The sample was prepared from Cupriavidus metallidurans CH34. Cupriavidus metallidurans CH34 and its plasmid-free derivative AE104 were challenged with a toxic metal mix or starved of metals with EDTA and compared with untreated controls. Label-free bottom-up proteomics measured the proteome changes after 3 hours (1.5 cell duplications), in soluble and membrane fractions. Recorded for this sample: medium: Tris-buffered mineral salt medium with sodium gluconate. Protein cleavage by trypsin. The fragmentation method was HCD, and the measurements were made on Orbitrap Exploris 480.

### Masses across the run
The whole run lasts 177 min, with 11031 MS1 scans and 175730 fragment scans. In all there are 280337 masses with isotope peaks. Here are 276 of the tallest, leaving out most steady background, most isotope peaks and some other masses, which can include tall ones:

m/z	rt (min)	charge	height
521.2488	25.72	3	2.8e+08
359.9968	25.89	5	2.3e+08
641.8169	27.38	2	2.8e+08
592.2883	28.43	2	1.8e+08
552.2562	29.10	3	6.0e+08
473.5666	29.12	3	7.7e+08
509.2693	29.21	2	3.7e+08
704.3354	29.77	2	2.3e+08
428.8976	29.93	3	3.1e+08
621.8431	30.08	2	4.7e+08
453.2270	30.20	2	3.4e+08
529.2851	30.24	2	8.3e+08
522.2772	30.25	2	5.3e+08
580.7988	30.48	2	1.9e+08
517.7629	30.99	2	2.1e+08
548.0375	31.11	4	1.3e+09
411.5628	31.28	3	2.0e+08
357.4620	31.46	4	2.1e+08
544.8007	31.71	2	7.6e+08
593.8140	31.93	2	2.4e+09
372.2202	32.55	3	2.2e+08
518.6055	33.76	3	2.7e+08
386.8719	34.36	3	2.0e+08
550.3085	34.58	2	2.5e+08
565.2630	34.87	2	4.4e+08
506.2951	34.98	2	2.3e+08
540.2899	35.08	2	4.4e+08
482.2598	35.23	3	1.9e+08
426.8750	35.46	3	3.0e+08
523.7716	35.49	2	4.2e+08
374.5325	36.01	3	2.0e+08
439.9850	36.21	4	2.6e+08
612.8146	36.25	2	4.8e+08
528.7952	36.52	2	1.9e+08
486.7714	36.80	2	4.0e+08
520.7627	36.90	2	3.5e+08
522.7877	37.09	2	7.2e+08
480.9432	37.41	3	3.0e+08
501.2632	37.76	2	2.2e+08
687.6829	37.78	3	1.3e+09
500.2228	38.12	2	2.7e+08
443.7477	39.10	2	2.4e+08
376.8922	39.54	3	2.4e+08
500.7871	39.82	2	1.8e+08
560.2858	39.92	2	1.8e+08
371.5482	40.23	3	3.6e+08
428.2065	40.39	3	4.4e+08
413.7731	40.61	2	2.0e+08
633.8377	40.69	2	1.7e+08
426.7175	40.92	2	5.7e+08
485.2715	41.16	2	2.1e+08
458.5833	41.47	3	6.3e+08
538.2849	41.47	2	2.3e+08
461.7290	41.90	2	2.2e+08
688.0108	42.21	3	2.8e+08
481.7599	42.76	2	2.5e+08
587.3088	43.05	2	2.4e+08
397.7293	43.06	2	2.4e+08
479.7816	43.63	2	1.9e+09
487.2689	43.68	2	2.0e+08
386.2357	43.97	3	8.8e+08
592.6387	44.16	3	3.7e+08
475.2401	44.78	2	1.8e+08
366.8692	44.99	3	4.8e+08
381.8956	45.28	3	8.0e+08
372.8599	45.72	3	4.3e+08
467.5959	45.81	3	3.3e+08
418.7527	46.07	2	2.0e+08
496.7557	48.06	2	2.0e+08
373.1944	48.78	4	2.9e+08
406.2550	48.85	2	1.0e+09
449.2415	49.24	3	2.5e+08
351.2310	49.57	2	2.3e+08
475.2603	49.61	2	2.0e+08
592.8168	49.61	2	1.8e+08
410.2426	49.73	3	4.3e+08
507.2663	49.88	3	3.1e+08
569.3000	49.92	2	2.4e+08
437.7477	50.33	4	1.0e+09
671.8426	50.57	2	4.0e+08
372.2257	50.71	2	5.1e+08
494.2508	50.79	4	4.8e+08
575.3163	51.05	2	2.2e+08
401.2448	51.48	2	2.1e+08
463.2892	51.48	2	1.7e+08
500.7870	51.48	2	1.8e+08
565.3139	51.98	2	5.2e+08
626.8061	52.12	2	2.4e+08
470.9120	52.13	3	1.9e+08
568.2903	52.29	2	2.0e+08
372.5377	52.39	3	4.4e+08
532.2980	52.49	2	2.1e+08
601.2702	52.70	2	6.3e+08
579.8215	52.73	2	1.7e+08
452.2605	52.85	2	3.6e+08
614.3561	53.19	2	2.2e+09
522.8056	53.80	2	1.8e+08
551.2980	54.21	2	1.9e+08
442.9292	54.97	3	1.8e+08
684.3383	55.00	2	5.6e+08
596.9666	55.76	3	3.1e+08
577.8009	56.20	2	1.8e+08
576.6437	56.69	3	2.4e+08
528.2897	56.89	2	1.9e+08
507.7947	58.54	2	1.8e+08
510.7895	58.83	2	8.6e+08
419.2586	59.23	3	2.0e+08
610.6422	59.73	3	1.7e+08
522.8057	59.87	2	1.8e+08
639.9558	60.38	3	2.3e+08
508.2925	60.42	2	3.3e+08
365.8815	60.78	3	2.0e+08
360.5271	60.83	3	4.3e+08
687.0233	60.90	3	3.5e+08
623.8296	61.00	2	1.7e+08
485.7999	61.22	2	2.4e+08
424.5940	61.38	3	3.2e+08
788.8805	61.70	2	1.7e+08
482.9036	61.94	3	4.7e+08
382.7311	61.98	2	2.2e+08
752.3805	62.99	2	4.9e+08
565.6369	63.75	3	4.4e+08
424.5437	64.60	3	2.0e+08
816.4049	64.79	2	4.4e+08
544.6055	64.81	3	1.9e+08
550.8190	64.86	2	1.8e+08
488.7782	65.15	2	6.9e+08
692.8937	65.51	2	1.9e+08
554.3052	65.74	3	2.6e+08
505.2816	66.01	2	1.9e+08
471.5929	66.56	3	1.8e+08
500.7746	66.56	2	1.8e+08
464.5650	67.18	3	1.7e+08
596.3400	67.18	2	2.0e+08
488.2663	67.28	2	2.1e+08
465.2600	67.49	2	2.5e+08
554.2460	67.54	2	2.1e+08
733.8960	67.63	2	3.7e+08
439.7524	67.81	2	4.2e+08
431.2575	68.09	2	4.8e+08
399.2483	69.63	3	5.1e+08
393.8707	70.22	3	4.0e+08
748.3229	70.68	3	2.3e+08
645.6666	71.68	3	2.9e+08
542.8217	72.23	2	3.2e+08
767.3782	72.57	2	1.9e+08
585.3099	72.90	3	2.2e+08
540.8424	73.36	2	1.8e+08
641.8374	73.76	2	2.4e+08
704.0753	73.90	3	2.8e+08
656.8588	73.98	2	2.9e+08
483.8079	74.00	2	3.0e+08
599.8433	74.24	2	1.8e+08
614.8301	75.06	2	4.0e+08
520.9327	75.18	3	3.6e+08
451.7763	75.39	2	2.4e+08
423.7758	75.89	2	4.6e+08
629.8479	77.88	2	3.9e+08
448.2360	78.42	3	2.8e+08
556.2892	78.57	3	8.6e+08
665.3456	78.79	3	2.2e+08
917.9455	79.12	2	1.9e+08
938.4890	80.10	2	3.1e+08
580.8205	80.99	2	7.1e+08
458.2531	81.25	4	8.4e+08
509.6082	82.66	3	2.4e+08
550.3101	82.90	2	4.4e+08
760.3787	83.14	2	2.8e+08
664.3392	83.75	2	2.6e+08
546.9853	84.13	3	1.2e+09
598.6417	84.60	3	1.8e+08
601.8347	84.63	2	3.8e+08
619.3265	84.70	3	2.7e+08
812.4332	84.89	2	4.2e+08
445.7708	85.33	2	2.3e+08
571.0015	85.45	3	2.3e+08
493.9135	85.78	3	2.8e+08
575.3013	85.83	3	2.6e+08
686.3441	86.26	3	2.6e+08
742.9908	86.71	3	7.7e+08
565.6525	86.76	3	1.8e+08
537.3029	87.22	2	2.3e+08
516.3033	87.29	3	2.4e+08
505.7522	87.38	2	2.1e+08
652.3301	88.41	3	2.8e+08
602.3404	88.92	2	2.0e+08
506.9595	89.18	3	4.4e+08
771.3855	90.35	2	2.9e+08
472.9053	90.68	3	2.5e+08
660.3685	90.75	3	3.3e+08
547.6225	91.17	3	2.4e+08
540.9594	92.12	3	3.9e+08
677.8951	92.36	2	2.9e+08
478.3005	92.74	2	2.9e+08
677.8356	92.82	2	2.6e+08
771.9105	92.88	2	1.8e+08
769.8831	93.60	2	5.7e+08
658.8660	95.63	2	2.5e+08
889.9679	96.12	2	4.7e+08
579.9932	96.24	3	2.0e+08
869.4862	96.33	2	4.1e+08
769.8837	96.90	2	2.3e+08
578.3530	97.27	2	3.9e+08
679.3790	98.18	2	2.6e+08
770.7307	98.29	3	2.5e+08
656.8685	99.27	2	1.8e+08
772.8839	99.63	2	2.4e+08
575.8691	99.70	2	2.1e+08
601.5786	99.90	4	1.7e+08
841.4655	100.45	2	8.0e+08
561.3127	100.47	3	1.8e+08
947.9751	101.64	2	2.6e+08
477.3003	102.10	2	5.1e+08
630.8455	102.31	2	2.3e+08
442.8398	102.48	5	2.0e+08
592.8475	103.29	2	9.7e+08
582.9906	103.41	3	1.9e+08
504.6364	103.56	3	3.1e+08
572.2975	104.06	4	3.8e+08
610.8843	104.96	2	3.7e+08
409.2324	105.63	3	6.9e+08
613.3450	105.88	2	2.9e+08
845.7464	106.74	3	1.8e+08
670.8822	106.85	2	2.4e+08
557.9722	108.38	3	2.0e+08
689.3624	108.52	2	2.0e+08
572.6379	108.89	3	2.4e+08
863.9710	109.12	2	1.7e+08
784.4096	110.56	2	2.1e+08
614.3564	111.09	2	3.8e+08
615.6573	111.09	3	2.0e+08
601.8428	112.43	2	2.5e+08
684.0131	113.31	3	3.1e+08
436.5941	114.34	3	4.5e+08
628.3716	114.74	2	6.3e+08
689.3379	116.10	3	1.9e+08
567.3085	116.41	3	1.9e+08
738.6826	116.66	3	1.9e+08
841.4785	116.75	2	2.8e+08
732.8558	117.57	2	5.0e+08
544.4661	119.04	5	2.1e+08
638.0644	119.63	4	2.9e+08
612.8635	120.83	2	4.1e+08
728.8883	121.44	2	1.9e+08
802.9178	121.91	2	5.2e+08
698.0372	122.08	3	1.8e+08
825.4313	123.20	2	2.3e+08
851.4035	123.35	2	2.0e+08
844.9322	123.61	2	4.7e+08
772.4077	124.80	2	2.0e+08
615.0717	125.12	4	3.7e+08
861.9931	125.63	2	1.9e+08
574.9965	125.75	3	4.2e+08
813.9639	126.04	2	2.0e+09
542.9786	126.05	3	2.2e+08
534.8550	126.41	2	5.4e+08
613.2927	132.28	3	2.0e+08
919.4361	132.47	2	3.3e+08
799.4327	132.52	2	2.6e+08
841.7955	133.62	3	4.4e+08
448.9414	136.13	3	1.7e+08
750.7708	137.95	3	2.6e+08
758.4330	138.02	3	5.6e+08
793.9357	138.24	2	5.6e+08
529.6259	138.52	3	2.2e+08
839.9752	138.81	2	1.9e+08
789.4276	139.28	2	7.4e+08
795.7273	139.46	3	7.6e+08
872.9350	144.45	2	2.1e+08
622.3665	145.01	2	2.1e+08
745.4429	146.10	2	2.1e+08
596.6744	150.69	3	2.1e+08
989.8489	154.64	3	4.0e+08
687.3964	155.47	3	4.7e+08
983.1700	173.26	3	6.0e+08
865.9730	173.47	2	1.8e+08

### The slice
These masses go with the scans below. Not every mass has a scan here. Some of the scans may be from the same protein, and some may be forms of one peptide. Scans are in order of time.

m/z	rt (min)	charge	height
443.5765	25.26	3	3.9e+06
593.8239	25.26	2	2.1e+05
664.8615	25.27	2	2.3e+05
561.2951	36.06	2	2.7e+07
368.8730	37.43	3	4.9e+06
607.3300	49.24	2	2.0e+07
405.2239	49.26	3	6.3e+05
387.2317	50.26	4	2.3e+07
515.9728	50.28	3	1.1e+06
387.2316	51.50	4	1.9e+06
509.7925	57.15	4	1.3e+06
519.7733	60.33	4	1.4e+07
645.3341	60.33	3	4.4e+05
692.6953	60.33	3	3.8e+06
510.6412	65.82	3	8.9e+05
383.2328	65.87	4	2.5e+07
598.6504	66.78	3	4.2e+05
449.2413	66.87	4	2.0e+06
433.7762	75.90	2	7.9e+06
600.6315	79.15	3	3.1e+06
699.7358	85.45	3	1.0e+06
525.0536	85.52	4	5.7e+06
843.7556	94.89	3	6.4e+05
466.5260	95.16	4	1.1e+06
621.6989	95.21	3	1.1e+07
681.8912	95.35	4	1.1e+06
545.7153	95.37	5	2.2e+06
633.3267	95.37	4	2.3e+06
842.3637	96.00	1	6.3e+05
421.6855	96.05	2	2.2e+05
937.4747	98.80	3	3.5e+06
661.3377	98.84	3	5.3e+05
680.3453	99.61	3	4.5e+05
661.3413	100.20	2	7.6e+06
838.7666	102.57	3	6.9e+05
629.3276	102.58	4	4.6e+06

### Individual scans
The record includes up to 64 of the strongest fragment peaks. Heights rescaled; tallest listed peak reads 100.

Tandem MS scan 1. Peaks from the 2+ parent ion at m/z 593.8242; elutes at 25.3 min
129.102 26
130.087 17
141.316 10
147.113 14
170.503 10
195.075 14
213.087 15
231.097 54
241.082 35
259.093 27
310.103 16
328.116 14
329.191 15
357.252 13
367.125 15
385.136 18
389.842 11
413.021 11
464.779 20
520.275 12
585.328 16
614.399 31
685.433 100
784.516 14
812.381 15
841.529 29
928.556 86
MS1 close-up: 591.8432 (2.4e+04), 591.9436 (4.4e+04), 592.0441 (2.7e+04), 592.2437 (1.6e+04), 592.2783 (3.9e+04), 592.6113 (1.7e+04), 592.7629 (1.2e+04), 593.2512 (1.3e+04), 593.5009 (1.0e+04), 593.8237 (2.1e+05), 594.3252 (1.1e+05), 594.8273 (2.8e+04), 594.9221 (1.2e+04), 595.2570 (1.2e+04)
Assignments: 147.11 y1+ +K, 357.25 y3+ +PI, 614.40 y5+ +TR, 685.43 y6+ +A, 784.52 y7+ +V, 841.53 y8+ +G, 928.56 y9+ +S, 464.78 y9++, 259.09 b2+ +EE, 129.10 y1-H2O+, 130.09 y1-NH3+, 241.08 b2-H2O+, 328.12 b3-H2O+, 385.14 b4-H2O+, 812.38 b8-H2O+, 231.10 a2+
Match: EESGVATRPIK (0.99)

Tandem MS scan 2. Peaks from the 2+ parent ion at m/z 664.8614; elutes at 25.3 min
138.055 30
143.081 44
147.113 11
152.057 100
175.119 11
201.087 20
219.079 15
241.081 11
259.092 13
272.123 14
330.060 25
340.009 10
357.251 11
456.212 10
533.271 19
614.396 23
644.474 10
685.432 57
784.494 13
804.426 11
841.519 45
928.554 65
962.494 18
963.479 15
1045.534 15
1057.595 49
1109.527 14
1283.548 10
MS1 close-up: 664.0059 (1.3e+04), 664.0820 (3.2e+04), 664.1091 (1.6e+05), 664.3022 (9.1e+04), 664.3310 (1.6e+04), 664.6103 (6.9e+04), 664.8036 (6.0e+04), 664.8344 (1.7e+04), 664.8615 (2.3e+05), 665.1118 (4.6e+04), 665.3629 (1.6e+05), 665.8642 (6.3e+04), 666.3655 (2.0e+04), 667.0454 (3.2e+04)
Relative to scan 1, the neutral mass is about 142.07 Da heavier. The two peak together, so the shorter may have broken off the longer in the ion source. Recurring here: that scan's y1+, y3+, y5+, y6+, y8+ and y9+.
Assignments: 147.11 y1+ +K, 357.25 y3+ +PI, 614.40 y5+ +TR, 685.43 y6+ +A, 784.49 y7+ +V, 841.52 y8+ +G, 928.55 y9+ +S, 1057.60 y10+ +E, 143.08 b2+ +AA, 272.12 b3+ +E, 201.09 internal-AE, 241.08 internal-EE-H2O, 259.09 internal-EE
Match: AAEESGVATRPIK (0.99)

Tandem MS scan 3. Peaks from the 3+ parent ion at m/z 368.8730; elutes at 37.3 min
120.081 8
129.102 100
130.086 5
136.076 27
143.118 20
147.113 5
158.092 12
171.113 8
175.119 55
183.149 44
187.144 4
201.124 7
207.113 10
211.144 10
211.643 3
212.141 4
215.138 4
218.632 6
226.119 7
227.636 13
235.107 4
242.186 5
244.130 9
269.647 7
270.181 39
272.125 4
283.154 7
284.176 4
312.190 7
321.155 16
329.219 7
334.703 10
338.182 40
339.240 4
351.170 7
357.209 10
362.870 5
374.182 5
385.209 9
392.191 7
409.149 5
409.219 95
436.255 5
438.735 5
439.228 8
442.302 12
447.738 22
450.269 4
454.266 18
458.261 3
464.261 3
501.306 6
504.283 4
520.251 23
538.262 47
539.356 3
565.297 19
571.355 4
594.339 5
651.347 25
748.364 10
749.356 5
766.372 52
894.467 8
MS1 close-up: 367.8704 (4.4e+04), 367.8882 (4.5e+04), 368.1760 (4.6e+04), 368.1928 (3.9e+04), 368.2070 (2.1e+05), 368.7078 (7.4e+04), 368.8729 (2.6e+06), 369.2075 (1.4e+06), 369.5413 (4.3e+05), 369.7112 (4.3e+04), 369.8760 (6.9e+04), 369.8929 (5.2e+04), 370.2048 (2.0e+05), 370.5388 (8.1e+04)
Assignments: 175.12 y1+ +R, 338.18 y2+ +Y, 409.22 y3+ +A, 538.26 y4+ +E, 651.35 y5+ +L, 766.37 y6+ +D, 894.47 y7+ +K, 447.74 y7++, 504.28 y8++ +I, 211.14 b2+ +PI, 339.24 b3+ +K, 454.27 b4+ +D, 227.64 b4++, 284.18 b5++ +L, 158.09 y1-NH3+, 321.16 y2-NH3+, 392.19 y3-NH3+, 520.25 y4-H2O+, 748.36 y6-H2O+, 438.74 y7-H2O++, 439.23 y7-NH3++, 436.26 b4-H2O+, 218.63 b4-H2O++, 183.15 a2+, 362.87 p-H2O+++, 207.11 internal-AY-CO, 235.11 internal-AY, 242.19 internal-IK, 244.13 internal-KD, 136.08 immonium Y
Match: PIKDLEAYR (0.99)

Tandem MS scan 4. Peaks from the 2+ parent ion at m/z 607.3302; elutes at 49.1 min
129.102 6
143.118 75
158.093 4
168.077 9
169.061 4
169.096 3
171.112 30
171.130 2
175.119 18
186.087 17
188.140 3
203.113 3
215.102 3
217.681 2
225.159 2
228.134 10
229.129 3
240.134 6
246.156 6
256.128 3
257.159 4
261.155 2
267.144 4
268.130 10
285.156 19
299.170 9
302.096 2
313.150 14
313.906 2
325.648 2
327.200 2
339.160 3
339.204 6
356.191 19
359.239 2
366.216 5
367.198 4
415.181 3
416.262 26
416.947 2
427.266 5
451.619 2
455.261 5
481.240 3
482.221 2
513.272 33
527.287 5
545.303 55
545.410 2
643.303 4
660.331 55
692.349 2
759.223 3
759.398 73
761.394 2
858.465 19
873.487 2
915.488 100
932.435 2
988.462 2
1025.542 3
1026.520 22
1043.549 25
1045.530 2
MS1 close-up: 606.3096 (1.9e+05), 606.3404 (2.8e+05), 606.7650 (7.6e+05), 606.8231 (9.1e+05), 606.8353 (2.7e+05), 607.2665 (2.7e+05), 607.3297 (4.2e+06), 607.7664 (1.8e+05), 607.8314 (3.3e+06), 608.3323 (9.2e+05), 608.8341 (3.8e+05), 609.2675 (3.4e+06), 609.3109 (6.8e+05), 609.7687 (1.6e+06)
Assignments: 175.12 y1+ +R, 246.16 y2+ +A, 359.24 y3+ +L, 416.26 y4+ +G, 545.30 y5+ +E, 660.33 y6+ +D, 759.40 y7+ +V, 858.47 y8+ +V, 915.49 y9+ +G, 1043.55 y10+ +Q, 171.11 b2+ +AV, 299.17 b3+ +Q, 356.19 b4+ +G, 455.26 b5+ +V, 158.09 y1-NH3+, 229.13 y2-NH3+, 527.29 y5-H2O+, 643.30 y6-NH3+, 1025.54 y10-H2O+, 1026.52 y10-NH3+, 513.27 y10-H2O++, 143.12 a2+, 427.27 a5+, 186.09 internal-QG, 215.10 internal-VD, 228.13 internal-VQ, 285.16 internal-VQG, 302.10 internal-DEG, 415.18 internal-DEGL
Match: AVQGVVDEGLAR (0.99)

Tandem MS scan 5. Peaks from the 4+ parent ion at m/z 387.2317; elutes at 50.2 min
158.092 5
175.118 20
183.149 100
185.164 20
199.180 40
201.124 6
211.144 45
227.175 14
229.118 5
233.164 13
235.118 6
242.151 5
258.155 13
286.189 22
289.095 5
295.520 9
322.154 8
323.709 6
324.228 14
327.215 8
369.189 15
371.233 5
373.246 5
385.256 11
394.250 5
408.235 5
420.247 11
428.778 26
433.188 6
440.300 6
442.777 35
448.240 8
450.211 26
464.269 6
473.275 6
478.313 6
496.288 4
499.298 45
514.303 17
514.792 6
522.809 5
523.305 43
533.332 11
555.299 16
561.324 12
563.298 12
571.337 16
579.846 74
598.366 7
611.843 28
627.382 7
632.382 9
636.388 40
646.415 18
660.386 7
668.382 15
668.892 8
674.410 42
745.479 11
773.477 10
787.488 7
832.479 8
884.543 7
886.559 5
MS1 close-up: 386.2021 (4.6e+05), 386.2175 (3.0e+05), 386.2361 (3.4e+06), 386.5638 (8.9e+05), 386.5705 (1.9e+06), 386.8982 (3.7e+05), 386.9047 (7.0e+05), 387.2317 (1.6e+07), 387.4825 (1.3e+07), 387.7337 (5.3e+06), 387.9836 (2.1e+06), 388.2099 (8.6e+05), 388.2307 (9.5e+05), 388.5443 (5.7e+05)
Assignments: 175.12 y1+ +R, 322.15 y2+ +M(+15.99), 450.21 y3+ +Q, 563.30 y4+ +I, 555.30 y9++, 611.84 y10++ +I, 408.24 y10+++, 668.38 y11++ +L, 211.14 b2+ +PI, 324.23 b3+ +L, 884.54 b8+, 442.78 b8++, 295.52 b8+++, 158.09 y1-NH3+, 258.16 y2-CH4SO+, 433.19 y3-NH3+, 499.30 y4-CH4SO+, 598.37 y5-CH4SO+, 832.48 y7-CH4SO+, 523.31 y9-CH4SO++, 579.85 y10-CH4SO++, 636.39 y11-CH4SO++, 183.15 a2+, 371.23 p-CH4SO++++, 327.22 internal-IGR, 440.30 internal-LIGR, 448.24 internal-GRPH
Match: PILIGRPHVIQM(+15.99)R (0.99)

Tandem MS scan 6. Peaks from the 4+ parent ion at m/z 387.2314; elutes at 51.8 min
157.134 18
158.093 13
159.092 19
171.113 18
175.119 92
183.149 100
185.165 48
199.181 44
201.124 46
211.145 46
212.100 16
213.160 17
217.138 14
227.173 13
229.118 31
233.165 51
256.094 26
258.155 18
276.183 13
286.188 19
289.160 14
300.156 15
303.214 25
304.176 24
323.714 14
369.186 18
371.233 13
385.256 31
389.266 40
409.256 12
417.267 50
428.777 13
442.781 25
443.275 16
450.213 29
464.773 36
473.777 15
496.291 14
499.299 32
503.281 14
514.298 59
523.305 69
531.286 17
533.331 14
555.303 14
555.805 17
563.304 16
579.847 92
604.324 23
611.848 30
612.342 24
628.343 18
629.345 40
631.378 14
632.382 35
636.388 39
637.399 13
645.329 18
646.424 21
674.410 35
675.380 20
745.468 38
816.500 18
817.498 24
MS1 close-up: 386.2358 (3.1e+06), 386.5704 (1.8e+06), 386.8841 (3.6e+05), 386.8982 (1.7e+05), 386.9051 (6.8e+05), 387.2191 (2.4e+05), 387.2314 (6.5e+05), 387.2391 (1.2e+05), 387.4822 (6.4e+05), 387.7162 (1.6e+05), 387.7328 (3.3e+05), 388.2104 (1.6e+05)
The same precursor as scan 5, but 2 min later. Shared peaks include that scan's b2+, b8++, y1+, y3+, y4+, y9++ and y10++.
Assignments: 175.12 y1+ +R, 450.21 y3+ +QM(+15.99), 563.30 y4+ +I, 555.30 y9++, 611.85 y10++ +I, 211.15 b2+ +PI, 442.78 b8++, 158.09 y1-NH3+, 258.16 y2-CH4SO+, 499.30 y4-CH4SO+, 523.31 y9-CH4SO++, 579.85 y10-CH4SO++, 183.15 a2+, 371.23 p-CH4SO++++, 555.81 y9++ iso1
Match: PILIGRPHVIQM(+15.99)R (0.95)

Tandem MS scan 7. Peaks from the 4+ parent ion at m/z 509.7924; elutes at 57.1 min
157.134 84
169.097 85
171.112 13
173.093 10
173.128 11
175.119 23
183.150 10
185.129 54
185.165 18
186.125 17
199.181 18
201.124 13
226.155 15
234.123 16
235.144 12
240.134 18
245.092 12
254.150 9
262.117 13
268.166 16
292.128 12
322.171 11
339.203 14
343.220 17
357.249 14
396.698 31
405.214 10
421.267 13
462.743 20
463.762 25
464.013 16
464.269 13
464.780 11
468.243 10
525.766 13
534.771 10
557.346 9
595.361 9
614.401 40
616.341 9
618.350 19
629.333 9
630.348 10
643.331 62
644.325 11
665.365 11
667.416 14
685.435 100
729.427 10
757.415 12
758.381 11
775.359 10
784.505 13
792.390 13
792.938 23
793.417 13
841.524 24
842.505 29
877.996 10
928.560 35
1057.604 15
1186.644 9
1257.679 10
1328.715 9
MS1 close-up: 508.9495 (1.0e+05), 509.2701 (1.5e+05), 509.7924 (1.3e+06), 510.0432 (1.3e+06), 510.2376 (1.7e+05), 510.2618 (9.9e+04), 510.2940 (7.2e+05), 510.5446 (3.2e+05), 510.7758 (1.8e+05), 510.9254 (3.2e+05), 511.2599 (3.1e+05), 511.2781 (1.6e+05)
Against scan 2, the neutral mass is about 707.43 Da heavier. Shared peaks include scan 2's y3+, y5+, y6+, y7+, y8+, y9+ and y10+.
Assignments: 357.25 y3+ +PIK, 614.40 y5+ +TR, 685.44 y6+ +A, 343.22 y6++, 784.51 y7+ +V, 841.52 y8+ +G, 421.27 y8++, 928.56 y9+ +S, 464.78 y9++, 1057.60 y10+ +E, 1186.64 y11+ +E, 1257.68 y12+ +A, 629.33 y12++, 1328.72 y13+ +A, 757.42 y14++ +K(+57.02), 792.94 y15++ +A, 878.00 y17++ +AV, 463.76 y18++++ +P, 185.13 b2+ +IA, 667.42 y6-H2O+, 157.13 a2+, 169.10 internal-AP, 171.11 internal-AV, 173.09 internal-AT, 240.13 internal-APA, 268.17 internal-PAV, 339.20 internal-APAV, 464.01 y18++++ iso1
Match: IAPAVAK(+57.02)AAEESGVATRPIK (0.90)

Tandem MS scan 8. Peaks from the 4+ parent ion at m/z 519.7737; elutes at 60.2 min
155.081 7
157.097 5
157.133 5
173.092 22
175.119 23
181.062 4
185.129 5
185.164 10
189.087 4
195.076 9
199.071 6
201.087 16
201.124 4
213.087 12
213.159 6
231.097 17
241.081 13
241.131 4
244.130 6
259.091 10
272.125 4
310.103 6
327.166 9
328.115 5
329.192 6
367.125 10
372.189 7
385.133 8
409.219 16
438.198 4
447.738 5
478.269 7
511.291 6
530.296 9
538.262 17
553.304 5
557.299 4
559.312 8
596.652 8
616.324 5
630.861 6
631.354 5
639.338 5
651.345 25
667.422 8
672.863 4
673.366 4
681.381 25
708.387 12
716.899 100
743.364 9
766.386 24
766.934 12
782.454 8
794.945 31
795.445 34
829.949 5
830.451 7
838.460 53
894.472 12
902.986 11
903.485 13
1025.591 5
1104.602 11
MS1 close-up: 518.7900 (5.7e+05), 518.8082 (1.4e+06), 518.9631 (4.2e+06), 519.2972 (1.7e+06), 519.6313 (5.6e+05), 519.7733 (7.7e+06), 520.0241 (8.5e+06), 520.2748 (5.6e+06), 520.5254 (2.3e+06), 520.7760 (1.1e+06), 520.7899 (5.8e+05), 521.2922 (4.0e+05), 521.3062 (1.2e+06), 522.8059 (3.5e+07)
Relative to scan 2, the neutral mass is about 747.36 Da heavier. Shared peaks include that scan's b3+. Shifted by that mass: that scan's y1+ to 894.47 (y7+ here), y3+ to 1104.60 (y9+ here).
Assignments: 175.12 y1+ +R, 409.22 y3+ +AY, 538.26 y4+ +E, 651.35 y5+ +L, 894.47 y7+ +KD, 447.74 y7++, 1104.60 y9+ +PI, 630.86 y10++ +R, 681.38 y11++ +T, 716.90 y12++ +A, 478.27 y12+++, 511.29 y13+++ +V, 794.95 y14++ +G, 530.30 y14+++, 838.46 y15++ +S, 559.31 y15+++, 902.99 y16++ +E, 272.13 b3+ +AAE, 672.86 y11-NH3++, 708.39 y12-NH3++, 829.95 y15-NH3++, 244.13 a3+, 155.08 internal-AT-H2O, 157.10 internal-GV, 173.09 internal-AT, 201.09 internal-AE, 231.10 internal-EE-CO, 241.08 internal-EE-H2O, 259.09 internal-EE, 329.19 internal-ATR, 673.37 y11-NH3++ iso1, 795.45 y14++ iso1, 830.45 y15-NH3++ iso1, 903.49 y16++ iso1
Match: AAEESGVATRPIKDLEAYR (0.99)

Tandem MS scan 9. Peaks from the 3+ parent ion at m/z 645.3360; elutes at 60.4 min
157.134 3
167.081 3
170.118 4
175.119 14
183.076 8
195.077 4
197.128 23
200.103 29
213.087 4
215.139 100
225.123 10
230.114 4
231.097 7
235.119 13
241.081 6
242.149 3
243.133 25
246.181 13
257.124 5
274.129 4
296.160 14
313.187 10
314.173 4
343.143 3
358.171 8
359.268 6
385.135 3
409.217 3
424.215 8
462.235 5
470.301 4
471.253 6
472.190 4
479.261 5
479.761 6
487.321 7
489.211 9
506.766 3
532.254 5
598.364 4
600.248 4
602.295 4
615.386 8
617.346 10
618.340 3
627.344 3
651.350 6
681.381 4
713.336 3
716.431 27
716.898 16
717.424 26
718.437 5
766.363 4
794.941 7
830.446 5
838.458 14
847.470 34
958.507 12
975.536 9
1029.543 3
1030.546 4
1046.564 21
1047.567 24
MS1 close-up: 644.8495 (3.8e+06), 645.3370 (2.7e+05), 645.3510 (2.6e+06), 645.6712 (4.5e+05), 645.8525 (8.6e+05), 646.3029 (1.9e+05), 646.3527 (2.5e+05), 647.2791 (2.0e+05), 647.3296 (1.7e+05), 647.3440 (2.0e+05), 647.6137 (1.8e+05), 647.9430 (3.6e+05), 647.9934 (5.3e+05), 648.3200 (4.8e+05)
Relative to scan 8, this peptide measures about 142.08 Da lighter. The two peak together, so the shorter may have broken off the longer in the ion source. The peaks in common include that scan's y1+, y3+, y5+, y11++, y12++, y14++ and y15++.
Assignments: 175.12 y1+ +R, 409.22 y3+ +AY, 651.35 y5+ +LE, 766.36 y6+ +D, 681.38 y11++, 716.90 y12++ +A, 794.94 y14++ +GV, 838.46 y15++ +S, 241.08 b2-H2O+, 385.14 b4-H2O+, 231.10 a2+
Match: EESGVATRPIKDLEAYR (0.90)

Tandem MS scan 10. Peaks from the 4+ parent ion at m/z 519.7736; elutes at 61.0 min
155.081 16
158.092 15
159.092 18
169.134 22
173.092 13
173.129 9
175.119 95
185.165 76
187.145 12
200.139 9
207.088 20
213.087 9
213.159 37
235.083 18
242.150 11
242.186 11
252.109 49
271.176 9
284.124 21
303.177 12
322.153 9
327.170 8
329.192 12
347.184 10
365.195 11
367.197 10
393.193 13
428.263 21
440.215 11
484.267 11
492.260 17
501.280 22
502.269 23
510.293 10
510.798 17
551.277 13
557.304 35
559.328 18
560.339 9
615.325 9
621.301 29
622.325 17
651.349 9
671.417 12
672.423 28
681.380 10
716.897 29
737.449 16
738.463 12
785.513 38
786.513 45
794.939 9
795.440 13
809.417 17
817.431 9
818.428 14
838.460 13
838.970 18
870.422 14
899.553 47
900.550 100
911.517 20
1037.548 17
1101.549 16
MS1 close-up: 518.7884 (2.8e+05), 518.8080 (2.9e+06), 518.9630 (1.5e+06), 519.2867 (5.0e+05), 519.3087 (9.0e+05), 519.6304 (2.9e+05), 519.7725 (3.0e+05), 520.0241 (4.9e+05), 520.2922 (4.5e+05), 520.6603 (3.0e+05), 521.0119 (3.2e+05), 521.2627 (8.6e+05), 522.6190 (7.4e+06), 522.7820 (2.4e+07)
The same precursor as scan 8. Recurring here: scan 8's y1+, y5+, y11++, y12++, y14++ and y15++.
Assignments: 175.12 y1+ +R, 651.35 y5+, 681.38 y11++, 716.90 y12++ +A, 794.94 y14++ +GV, 838.46 y15++ +S, 158.09 y1-NH3+, 795.44 y14++ iso1
Match: AAEESGVATRPIKDLEAYR (0.90)

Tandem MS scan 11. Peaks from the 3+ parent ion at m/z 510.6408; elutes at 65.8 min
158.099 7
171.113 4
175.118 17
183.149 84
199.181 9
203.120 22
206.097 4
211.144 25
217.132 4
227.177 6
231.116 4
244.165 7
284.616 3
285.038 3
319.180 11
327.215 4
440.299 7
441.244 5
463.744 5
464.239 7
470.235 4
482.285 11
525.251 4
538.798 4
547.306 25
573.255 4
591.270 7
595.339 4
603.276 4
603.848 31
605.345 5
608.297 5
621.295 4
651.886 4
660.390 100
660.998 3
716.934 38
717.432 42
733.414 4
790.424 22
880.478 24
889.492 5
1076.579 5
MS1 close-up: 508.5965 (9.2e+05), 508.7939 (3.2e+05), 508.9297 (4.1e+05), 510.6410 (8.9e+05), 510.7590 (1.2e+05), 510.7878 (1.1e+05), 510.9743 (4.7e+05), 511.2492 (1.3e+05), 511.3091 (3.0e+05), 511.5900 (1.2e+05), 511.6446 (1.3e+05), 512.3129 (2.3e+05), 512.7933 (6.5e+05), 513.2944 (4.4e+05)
Relative to scan 6, the neutral mass is about 16.00 Da lighter. Shared peaks include that scan's b2+ and y1+. Shifted by that mass, divided by the ion's charge: that scan's y4+ to 547.31, y10++ to 603.85.
Assignments: 175.12 y1+ +R, 547.31 y4+ +IQM, 880.48 y7+ +PHV, 603.85 y10++ +IGR, 660.39 y11++ +L, 716.93 y12++ +I, 211.14 b2+ +PI, 1076.58 y9-NH3+, 538.80 y9-NH3++, 595.34 y10-NH3++, 651.89 y11-NH3++, 183.15 a2+, 171.11 internal-IG, 199.18 internal-IL-CO, 227.18 internal-IL, 327.22 internal-IGR, 440.30 internal-LIGR, 717.43 y12++ iso1
Match: PILIGRPHVIQMR (0.99)

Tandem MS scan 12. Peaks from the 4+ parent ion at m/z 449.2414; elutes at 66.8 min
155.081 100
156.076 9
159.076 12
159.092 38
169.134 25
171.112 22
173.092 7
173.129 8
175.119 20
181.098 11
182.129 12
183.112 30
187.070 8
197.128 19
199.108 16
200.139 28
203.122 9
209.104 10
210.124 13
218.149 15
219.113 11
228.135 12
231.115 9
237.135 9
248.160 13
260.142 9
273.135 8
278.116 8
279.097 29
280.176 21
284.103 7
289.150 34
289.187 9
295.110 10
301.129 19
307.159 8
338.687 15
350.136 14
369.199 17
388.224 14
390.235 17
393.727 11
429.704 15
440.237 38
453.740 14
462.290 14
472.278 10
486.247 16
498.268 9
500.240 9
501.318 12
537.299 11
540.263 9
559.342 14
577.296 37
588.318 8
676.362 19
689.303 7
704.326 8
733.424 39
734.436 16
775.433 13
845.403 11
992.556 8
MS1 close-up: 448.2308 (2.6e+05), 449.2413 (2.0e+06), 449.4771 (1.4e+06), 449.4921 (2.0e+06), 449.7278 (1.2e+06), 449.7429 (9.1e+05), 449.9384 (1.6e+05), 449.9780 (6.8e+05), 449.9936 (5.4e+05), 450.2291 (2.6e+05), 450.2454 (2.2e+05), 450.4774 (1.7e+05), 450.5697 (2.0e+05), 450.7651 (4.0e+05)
Assignments: 218.15 y2+ +AK, 289.19 y3+ +A, 390.24 y4+ +T, 537.30 y5+ +F, 733.42 y7+ +PV, 992.56 y9+ +MK, 689.30 b6+, 200.14 y2-H2O+, 540.26 b5-H2O+
Match: VYHTGMIMKPVFTAAK (0.90)

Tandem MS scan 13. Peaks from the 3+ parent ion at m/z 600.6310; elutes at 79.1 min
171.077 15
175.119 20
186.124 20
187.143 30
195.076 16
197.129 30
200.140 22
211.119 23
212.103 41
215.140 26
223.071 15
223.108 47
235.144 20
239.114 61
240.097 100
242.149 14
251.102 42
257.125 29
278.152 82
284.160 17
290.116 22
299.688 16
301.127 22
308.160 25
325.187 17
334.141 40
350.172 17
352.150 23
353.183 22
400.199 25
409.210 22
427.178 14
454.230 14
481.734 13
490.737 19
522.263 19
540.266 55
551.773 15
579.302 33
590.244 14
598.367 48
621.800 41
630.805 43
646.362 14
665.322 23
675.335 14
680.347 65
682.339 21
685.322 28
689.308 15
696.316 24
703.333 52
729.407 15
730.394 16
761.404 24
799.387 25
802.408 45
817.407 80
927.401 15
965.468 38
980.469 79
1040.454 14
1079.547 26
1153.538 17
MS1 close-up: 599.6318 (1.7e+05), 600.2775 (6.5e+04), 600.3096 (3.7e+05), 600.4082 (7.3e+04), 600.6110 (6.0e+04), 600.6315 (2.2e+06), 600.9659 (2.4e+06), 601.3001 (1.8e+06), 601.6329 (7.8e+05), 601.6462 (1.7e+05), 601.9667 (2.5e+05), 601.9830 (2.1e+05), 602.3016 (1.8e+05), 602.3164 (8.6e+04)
Assignments: 278.15 y2+ +MK, 579.30 y5+ +GMI, 680.35 y6+ +T, 817.41 y7+ +H, 409.21 y7++, 980.47 y8+ +Y, 490.74 y8++, 1079.55 y9+ +V, 540.27 y9++, 621.80 y10++ +Y, 665.32 y11++ +S, 257.13 b2+ +QQ, 799.39 y7-H2O+, 400.20 y7-H2O++, 481.73 y8-H2O++, 239.11 b2-H2O+, 240.10 b2-NH3+, 353.18 b3-NH3+, 454.23 b4-NH3+, 703.33 b6-H2O+, 802.41 b7-H2O+, 965.47 b8-H2O+, 551.77 b9-H2O++, 630.81 b11-H2O++, 696.32 b12-H2O++, 187.14 internal-LT-CO, 197.13 internal-LT-H2O, 215.14 internal-LT, 223.11 internal-SY-CO, 242.15 internal-QL, 251.10 internal-SY, 290.12 internal-TGM, 301.13 internal-YH, 334.14 internal-TSY-H2O, 350.17 internal-SYV, 352.15 internal-TSY, 427.18 internal-HTGM
Match: QQLTSYVYHTGMIMK (0.99)

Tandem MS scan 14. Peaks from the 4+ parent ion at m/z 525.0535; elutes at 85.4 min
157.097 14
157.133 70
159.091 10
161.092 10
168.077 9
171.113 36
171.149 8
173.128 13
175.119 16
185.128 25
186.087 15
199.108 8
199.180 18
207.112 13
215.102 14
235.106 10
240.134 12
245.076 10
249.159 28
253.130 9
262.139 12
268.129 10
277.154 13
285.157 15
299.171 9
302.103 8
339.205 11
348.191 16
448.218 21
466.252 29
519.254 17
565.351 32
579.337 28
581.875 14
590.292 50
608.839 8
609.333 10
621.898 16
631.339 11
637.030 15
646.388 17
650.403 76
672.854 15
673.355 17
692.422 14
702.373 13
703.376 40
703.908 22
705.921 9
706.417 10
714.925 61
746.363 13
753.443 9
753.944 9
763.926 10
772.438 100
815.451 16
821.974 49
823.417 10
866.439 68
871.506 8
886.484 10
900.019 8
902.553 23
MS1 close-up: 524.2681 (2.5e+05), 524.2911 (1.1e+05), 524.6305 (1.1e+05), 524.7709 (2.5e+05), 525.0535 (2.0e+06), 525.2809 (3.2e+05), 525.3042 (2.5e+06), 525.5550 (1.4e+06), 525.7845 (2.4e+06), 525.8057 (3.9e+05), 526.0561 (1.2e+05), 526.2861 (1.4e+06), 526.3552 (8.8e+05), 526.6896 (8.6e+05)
Assignments: 253.13 y2+ +PH, 466.25 y4+ +GR, 579.34 y5+ +I, 692.42 y6+ +L, 902.55 y8+ +PI, 565.35 y10++ +AR, 621.90 y11++ +L, 650.40 y12++ +G, 714.93 y13++ +E, 772.44 y14++ +D, 821.97 y15++ +V, 871.51 y16++ +V, 900.02 y17++ +G, 171.11 b2+ +AV, 299.17 b3+ +Q, 705.92 y13-H2O++, 706.42 y13-NH3++, 763.93 y14-NH3++, 285.16 internal-VQG
Match: AVQGVVDEGLARPILIGRPH (0.99)

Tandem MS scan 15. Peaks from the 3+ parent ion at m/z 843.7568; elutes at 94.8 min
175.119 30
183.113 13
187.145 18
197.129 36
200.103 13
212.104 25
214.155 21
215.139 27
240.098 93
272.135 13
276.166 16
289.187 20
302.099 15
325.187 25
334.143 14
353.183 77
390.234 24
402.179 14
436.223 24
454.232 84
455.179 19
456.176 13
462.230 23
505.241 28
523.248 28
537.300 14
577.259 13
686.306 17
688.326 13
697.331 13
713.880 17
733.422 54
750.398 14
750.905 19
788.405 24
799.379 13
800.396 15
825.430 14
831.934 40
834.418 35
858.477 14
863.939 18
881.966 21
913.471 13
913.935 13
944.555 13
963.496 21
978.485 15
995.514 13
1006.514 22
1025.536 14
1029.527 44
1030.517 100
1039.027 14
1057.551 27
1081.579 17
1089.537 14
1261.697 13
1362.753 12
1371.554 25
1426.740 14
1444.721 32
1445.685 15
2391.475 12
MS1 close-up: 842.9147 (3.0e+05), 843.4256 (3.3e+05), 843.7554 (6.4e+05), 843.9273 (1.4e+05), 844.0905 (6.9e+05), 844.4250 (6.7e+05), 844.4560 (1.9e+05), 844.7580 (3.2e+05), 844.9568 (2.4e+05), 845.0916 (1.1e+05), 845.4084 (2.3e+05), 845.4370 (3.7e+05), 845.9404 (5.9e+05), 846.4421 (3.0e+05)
Compared with scan 12, this peptide measures about 735.31 Da heavier. Recurring here: that scan's y3+, y4+, y5+ and y7+.
Assignments: 289.19 y3+ +AAK, 390.23 y4+ +T, 537.30 y5+ +F, 733.42 y7+ +PV, 1426.74 y13+, 713.88 y13++, 863.94 y15++ +YH, 913.47 y16++ +V, 240.10 b2+ +(-17.03)-QQ, 353.18 b3+ +L, 454.23 b4+ +T, 944.56 y9-CH4SO+, 1261.70 y12-CH4SO+, 1362.75 y13-CH4SO+, 831.93 y15-CH4SO++, 1029.53 y18-H2O++, 436.22 b4-H2O+, 523.25 b5-H2O+, 686.31 b6-H2O+, 212.10 a2+, 325.19 a3+, 402.18 internal-YHT
Match: (-17.03)-QQLTSYVYHTGM(+15.99)IM(+15.99)KPVFTAAK (0.90)

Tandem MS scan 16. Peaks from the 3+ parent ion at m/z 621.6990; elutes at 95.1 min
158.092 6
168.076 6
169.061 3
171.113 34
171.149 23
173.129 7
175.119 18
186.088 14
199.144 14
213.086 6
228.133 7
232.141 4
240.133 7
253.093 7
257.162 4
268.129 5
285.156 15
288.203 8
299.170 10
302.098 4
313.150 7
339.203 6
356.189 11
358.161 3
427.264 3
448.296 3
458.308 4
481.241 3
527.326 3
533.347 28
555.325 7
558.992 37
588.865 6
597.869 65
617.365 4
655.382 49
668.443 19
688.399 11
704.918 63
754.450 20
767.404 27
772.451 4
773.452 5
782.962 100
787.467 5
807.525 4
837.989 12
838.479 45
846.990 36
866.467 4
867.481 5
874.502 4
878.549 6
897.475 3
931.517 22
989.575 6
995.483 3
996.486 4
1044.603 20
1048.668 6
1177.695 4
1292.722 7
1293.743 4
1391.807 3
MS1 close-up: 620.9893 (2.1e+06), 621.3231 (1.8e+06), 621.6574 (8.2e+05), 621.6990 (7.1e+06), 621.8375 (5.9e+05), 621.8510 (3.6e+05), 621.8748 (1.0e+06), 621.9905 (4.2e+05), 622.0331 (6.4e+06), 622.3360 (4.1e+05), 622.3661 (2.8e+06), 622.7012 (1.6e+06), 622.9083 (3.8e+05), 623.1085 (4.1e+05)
Against scan 14, this peptide measures about 234.11 Da lighter. The peaks in common include scan 14's b2+ and b3+. Shifted by that mass, divided by the ion's charge: that scan's y4+ to 232.14 (y2+ here), y6+ to 458.31 (y4+ here), y8+ to 668.44 (y6+ here), y10++ to 448.30 (y8++ here), y12++ to 533.35 (y10++ here).
Assignments: 175.12 y1+ +R, 232.14 y2+ +G, 458.31 y4+ +LI, 668.44 y6+ +PI, 448.30 y8++ +AR, 533.35 y10++ +GL, 597.87 y11++ +E, 655.38 y12++ +D, 704.92 y13++ +V, 754.45 y14++ +V, 782.96 y15++ +G, 846.99 y16++ +Q, 171.11 b2+ +AV, 299.17 b3+ +Q, 356.19 b4+ +G, 158.09 y1-NH3+, 807.53 y7-NH3+, 878.55 y8-NH3+, 1048.67 y10-NH3+, 1177.70 y11-NH3+, 588.87 y11-H2O++, 1292.72 y12-NH3+, 1391.81 y13-NH3+, 837.99 y16-H2O++, 838.48 y16-NH3++, 171.15 internal-VV-CO, 186.09 internal-QG, 199.14 internal-VV, 228.13 internal-VQ, 285.16 internal-VQG, 302.10 internal-DEG
Match: AVQGVVDEGLARPILIGR (0.99)

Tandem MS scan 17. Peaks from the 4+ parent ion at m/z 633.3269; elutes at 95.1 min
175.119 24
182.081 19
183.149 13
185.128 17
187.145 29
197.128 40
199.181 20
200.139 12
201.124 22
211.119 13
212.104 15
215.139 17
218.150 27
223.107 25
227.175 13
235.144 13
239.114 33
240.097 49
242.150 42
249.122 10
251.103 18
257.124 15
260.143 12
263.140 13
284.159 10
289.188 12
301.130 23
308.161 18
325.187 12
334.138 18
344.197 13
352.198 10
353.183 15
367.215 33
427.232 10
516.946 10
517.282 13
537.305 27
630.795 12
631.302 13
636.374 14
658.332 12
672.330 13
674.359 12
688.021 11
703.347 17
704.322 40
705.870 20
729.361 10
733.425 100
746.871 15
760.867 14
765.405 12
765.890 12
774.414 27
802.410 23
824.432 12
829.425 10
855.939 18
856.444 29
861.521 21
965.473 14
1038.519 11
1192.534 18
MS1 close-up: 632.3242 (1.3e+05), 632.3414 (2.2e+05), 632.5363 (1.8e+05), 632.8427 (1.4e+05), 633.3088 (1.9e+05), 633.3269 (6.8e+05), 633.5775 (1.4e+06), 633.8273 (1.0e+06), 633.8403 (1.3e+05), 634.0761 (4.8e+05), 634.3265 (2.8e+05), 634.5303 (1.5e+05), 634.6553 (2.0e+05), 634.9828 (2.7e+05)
Against scan 15, the neutral mass is about 1.03 Da heavier. Shared peaks include that scan's y3+, y5+ and y7+.
Assignments: 218.15 y2+ +AK, 289.19 y3+ +A, 537.31 y5+ +FT, 636.37 y6+ +V, 733.43 y7+ +P, 367.22 y7++, 861.52 y8+ +K, 705.87 y13++, 774.41 y14++ +H, 855.94 y15++ +Y, 658.33 y17+++ +YV, 257.12 b2+ +QQ, 200.14 y2-H2O+, 201.12 y2-NH3+, 765.41 y14-H2O++, 765.89 y14-NH3++, 239.11 b2-H2O+, 240.10 b2-NH3+, 352.20 b3-H2O+, 353.18 b3-NH3+, 703.35 b6-H2O+, 704.32 b6-NH3+, 802.41 b7-H2O+, 965.47 b8-H2O+, 630.80 b11-H2O++, 631.30 b11-NH3++, 760.87 b13-H2O++, 187.15 internal-LT-CO, 197.13 internal-PV, 215.14 internal-LT, 223.11 internal-SY-CO, 235.14 internal-YV-CO, 242.15 internal-QL, 249.12 internal-FT, 251.10 internal-SY, 260.14 internal-MK, 263.14 internal-YV, 301.13 internal-YH, 344.20 internal-PVF, 856.44 y15++ iso1
Match: QQLTSYVYHTGM(+15.99)IMKPVFTAAK (0.55) or QQLTSYVYHTGMIM(+15.99)KPVFTAAK (0.45)
Positional isomers that this scan does not fully resolve.

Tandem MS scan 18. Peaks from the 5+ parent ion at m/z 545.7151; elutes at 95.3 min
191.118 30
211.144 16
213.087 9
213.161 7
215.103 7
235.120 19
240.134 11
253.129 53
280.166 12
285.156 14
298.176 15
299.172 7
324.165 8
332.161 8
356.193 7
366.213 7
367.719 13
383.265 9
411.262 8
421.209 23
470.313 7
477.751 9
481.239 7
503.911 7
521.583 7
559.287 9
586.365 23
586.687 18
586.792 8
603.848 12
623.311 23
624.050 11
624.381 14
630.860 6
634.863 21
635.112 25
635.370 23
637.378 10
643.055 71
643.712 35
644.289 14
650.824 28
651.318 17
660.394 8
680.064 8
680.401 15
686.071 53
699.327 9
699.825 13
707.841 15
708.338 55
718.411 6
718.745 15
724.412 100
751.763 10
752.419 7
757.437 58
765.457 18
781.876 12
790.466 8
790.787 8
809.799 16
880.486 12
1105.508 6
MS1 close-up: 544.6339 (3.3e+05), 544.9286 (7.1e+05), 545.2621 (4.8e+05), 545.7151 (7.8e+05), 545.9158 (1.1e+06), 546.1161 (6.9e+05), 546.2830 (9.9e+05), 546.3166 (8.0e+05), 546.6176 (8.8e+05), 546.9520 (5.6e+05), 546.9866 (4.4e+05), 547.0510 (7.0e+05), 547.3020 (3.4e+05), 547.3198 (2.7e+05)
Against scan 11, the neutral mass is about 1194.64 Da heavier. Shared peaks include scan 11's y7+, y10++ and y11++.
Assignments: 880.49 y7+, 603.85 y10++ +IGR, 660.39 y11++ +L, 765.46 y13++ +PI, 624.05 y16+++ +LAR, 643.06 y17+++ +G, 686.07 y18+++ +E, 724.41 y19+++ +D, 757.44 y20+++ +V, 790.47 y21+++ +V, 299.17 b3+ +AVQ, 356.19 b4+ +G, 285.16 internal-VQG, 624.38 y16+++ iso1
Match: AVQGVVDEGLARPILIGRPHVIQMR (0.99)

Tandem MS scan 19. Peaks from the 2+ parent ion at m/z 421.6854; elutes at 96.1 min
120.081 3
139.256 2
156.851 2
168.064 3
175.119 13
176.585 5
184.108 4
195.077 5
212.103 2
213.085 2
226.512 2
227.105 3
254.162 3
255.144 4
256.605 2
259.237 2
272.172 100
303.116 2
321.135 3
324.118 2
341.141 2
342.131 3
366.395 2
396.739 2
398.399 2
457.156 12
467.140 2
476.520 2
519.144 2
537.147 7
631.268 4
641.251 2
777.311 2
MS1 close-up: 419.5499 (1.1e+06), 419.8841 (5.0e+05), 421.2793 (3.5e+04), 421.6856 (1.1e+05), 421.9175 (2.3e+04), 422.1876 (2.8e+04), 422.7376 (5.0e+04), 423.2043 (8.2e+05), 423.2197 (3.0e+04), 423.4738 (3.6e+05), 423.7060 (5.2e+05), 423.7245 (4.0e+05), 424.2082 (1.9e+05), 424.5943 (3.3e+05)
Assignments: 175.12 y1+ +R, 272.17 y2+ +P, 631.27 y5+ +EDD, 212.10 b2+ +NP, 341.14 b3+ +E, 254.16 y2-H2O+, 255.14 y2-NH3+, 195.08 b2-NH3+, 324.12 b3-NH3+, 184.11 a2+, 213.09 internal-DP, 227.11 internal-PE, 342.13 internal-PED, 457.16 internal-PEDD
Match: NPEDDPR (0.85)

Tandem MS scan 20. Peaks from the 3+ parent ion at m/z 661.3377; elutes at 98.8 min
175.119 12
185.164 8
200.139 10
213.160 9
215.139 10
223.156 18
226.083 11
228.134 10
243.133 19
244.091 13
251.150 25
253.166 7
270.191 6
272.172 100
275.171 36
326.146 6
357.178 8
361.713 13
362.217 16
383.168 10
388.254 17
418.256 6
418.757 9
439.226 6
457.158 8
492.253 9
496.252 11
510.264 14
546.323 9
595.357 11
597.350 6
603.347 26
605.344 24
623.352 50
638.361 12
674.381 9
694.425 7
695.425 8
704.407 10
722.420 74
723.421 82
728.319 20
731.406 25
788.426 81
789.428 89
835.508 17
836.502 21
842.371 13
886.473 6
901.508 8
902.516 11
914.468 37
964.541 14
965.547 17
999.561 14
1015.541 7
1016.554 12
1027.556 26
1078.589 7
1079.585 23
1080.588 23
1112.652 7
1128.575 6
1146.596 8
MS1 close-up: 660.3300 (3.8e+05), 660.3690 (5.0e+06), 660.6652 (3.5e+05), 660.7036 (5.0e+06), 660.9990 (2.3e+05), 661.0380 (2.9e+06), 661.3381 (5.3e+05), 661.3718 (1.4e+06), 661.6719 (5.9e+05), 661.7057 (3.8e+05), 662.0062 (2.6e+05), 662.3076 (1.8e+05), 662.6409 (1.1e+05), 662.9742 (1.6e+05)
Assignments: 175.12 y1+ +R, 272.17 y2+ +P, 728.32 y6+, 842.37 y7+ +N, 270.19 b2+ +LR, 638.36 b6+, 914.47 b8+ +FE, 1027.56 b9+ +L, 253.17 b2-NH3+, 886.47 a8+, 999.56 a9+
Match: LRPGVDFELINPEDDPR (0.99)
Probably mixed in: HLGTTIVIENLGGAGGTIGAK/3 at m/z 660.37, with 251.15 b2+, 275.17 y3+, 388.25 y4+, 510.26 b5+, 546.32 y6+, 603.35 y7+, 623.35 b6+, 674.38 y8+, 722.42 b7+, 731.41 y9+, 788.43 y10+, 835.51 b8+, 901.51 y11+, 964.54 b9+, 1078.59 b10+

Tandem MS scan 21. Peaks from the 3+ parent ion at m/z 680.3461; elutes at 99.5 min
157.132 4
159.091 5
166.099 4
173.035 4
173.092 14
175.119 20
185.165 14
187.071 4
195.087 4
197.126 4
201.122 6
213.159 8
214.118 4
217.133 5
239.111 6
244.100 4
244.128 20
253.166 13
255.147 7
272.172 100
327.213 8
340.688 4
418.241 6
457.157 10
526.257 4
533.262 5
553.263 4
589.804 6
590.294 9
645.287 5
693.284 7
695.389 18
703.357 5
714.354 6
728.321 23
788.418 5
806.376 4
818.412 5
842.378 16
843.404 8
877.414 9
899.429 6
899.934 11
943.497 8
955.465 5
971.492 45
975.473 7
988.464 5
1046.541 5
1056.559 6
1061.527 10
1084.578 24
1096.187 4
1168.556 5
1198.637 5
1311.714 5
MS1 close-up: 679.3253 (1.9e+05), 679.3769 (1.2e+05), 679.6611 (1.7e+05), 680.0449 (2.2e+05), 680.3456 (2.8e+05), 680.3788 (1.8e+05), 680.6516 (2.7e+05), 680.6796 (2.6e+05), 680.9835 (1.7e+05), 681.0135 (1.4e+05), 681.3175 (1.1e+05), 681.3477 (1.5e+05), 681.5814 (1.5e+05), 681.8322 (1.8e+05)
Assignments: 175.12 y1+ +R, 272.17 y2+ +P, 728.32 y6+, 842.38 y7+ +N, 955.47 y8+ +I, 327.21 b2+ +(+57.02)-LR, 695.39 b6+, 971.49 b8+ +FE, 1084.58 b9+ +L, 1311.71 b11+ +IN, 255.15 y2-NH3+, 526.26 y9-NH3++, 590.29 y10-H2O++, 818.41 b14-NH3++, 943.50 a8+, 457.16 internal-PEDD, 645.29 internal-PGVDFE
Match: (+57.02)-LRPGVDFELINPEDDPR (0.35) or LRPGVD(+57.02)FELINPEDDPR (0.20)
Positional isomers that this scan does not fully resolve.

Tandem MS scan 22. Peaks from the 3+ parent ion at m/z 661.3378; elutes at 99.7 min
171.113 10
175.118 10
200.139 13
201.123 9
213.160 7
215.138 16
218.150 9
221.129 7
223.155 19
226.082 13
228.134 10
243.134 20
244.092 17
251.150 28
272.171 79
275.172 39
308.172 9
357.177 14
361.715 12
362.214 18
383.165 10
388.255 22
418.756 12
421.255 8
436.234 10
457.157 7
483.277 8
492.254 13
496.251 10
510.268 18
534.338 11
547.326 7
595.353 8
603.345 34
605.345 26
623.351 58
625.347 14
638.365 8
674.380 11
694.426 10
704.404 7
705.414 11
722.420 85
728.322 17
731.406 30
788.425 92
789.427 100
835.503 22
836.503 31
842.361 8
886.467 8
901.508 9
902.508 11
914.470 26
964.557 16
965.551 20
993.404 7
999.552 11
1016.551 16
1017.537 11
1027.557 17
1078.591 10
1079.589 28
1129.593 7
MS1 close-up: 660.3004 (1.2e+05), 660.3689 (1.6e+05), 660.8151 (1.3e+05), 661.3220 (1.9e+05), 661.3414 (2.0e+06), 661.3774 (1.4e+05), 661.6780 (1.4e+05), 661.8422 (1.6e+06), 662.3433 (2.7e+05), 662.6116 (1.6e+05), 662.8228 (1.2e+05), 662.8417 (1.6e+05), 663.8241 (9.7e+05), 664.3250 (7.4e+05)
The same precursor as scan 20. Shared peaks include that scan's b6+, b8+, b9+, y1+, y2+, y6+ and y7+.
Assignments: 175.12 y1+ +R, 272.17 y2+ +P, 728.32 y6+, 842.36 y7+ +N, 638.37 b6+, 914.47 b8+ +FE, 1027.56 b9+ +L
Match: LRPGVDFELINPEDDPR (0.90)
Probably mixed in: HLGTTIVIENLGGAGGTIGAK/3 at m/z 660.37, with 218.15 y2+, 251.15 b2+, 275.17 y3+, 308.17 b3+, 388.26 y4+, 510.27 b5+, 603.35 y7+, 623.35 b6+, 674.38 y8+, 722.42 b7+, 731.41 y9+, 788.43 y10+, 835.50 b8+, 901.51 y11+, 1078.59 b10+

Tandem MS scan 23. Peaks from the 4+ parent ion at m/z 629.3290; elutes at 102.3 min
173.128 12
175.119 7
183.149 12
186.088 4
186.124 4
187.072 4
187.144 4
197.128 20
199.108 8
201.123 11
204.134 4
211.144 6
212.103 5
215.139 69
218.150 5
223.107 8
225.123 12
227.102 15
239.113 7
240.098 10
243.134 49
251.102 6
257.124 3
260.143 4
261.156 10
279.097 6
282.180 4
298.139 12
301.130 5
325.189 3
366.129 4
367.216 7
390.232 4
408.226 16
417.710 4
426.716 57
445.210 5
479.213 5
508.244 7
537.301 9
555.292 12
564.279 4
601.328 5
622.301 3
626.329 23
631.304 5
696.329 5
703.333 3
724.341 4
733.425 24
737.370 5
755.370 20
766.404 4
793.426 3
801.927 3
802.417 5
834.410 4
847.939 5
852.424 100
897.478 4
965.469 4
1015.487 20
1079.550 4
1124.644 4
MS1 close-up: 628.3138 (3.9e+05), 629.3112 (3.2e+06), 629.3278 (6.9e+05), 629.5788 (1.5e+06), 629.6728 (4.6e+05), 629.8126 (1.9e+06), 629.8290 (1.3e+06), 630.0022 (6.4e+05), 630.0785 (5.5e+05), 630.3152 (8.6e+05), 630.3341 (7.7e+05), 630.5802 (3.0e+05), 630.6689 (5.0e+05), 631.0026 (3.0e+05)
Against scan 13, this peptide measures about 714.42 Da heavier. The peaks in common include scan 13's b2+. Shifted by that mass, divided by the ion's charge: scan 13's y7++ to 766.40 (y14++ here), y8++ to 847.94 (y15++ here), y9++ to 897.48 (y16++ here).
Assignments: 218.15 y2+ +AK, 390.23 y4+ +TA, 537.30 y5+ +F, 733.43 y7+ +PV, 367.22 y7++, 766.40 y14++, 847.94 y15++ +Y, 897.48 y16++ +V, 257.12 b2+ +QQ, 201.12 y2-NH3+, 239.11 b2-H2O+, 240.10 b2-NH3+, 703.33 b6-H2O+, 802.42 b7-H2O+, 965.47 b8-H2O+, 631.30 b11-NH3++, 696.33 b12-H2O++
Match: QQLTSYVYHTGMIMKPVFTAAK (0.90)

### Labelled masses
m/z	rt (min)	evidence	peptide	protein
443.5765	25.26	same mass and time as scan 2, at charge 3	AAEESGVATRPIK	maeB
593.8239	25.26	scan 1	EESGVATRPIK	maeB
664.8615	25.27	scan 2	AAEESGVATRPIK	maeB
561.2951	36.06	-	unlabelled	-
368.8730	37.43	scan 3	PIKDLEAYR	maeB
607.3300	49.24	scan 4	AVQGVVDEGLAR	maeB
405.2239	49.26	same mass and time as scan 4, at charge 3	AVQGVVDEGLAR	maeB
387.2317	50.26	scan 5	PILIGRPHVIQM(+15.99)R	maeB
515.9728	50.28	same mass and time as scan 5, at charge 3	PILIGRPHVIQM(+15.99)R	maeB
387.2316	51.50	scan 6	PILIGRPHVIQM(+15.99)R	maeB
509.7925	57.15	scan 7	IAPAVAK(+57.02)AAEESGVATRPIK	maeB
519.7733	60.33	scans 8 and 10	AAEESGVATRPIKDLEAYR	maeB
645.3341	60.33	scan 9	EESGVATRPIKDLEAYR	maeB
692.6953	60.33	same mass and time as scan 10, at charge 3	AAEESGVATRPIKDLEAYR	maeB
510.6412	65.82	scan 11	PILIGRPHVIQMR	maeB
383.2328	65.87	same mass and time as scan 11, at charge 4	PILIGRPHVIQMR	maeB
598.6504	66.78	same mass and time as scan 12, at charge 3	VYHTGMIMKPVFTAAK	maeB
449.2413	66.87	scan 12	VYHTGMIMKPVFTAAK	maeB
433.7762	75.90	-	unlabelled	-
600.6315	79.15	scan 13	QQLTSYVYHTGMIMK	maeB
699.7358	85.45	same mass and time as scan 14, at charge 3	AVQGVVDEGLARPILIGRPH	maeB
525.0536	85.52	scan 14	AVQGVVDEGLARPILIGRPH	maeB
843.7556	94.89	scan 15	(-17.03)-QQLTSYVYHTGM(+15.99)IM(+15.99)KPVFTAAK	maeB
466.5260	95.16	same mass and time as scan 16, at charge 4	AVQGVVDEGLARPILIGR	maeB
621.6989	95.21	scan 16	AVQGVVDEGLARPILIGR	maeB
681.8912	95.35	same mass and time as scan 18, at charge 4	AVQGVVDEGLARPILIGRPHVIQMR	maeB
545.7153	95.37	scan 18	AVQGVVDEGLARPILIGRPHVIQMR	maeB
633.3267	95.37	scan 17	QQLTSYVYHTGM(+15.99)IMKPVFTAAK (site uncertain)	maeB
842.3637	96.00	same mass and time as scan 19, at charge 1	NPEDDPR	maeB
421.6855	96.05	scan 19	NPEDDPR	maeB
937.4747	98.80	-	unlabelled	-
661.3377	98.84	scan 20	LRPGVDFELINPEDDPR	maeB
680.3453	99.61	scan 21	(+57.02)-LRPGVDFELINPEDDPR (only a guess)	maeB, if the peptide is right
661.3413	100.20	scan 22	LRPGVDFELINPEDDPR	maeB
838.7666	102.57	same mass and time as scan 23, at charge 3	QQLTSYVYHTGMIMKPVFTAAK	maeB
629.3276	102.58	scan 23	QQLTSYVYHTGMIMKPVFTAAK	maeB

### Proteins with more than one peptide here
- Scans 1, 2, 3, 4, 5, 6, 7, 8, 9, 10, 11, 12, 13, 14, 15, 16, 17, 18, 19, 20, 22 and 23: 16 peptides of NADP-dependent fused malic enzyme oxidoreductase phosphotransacetylase (maeB, Q1LQ12). These scans cover residues 407-454, 473-497 and 505-521 of its 773 residues. Scan 21 may belong here too.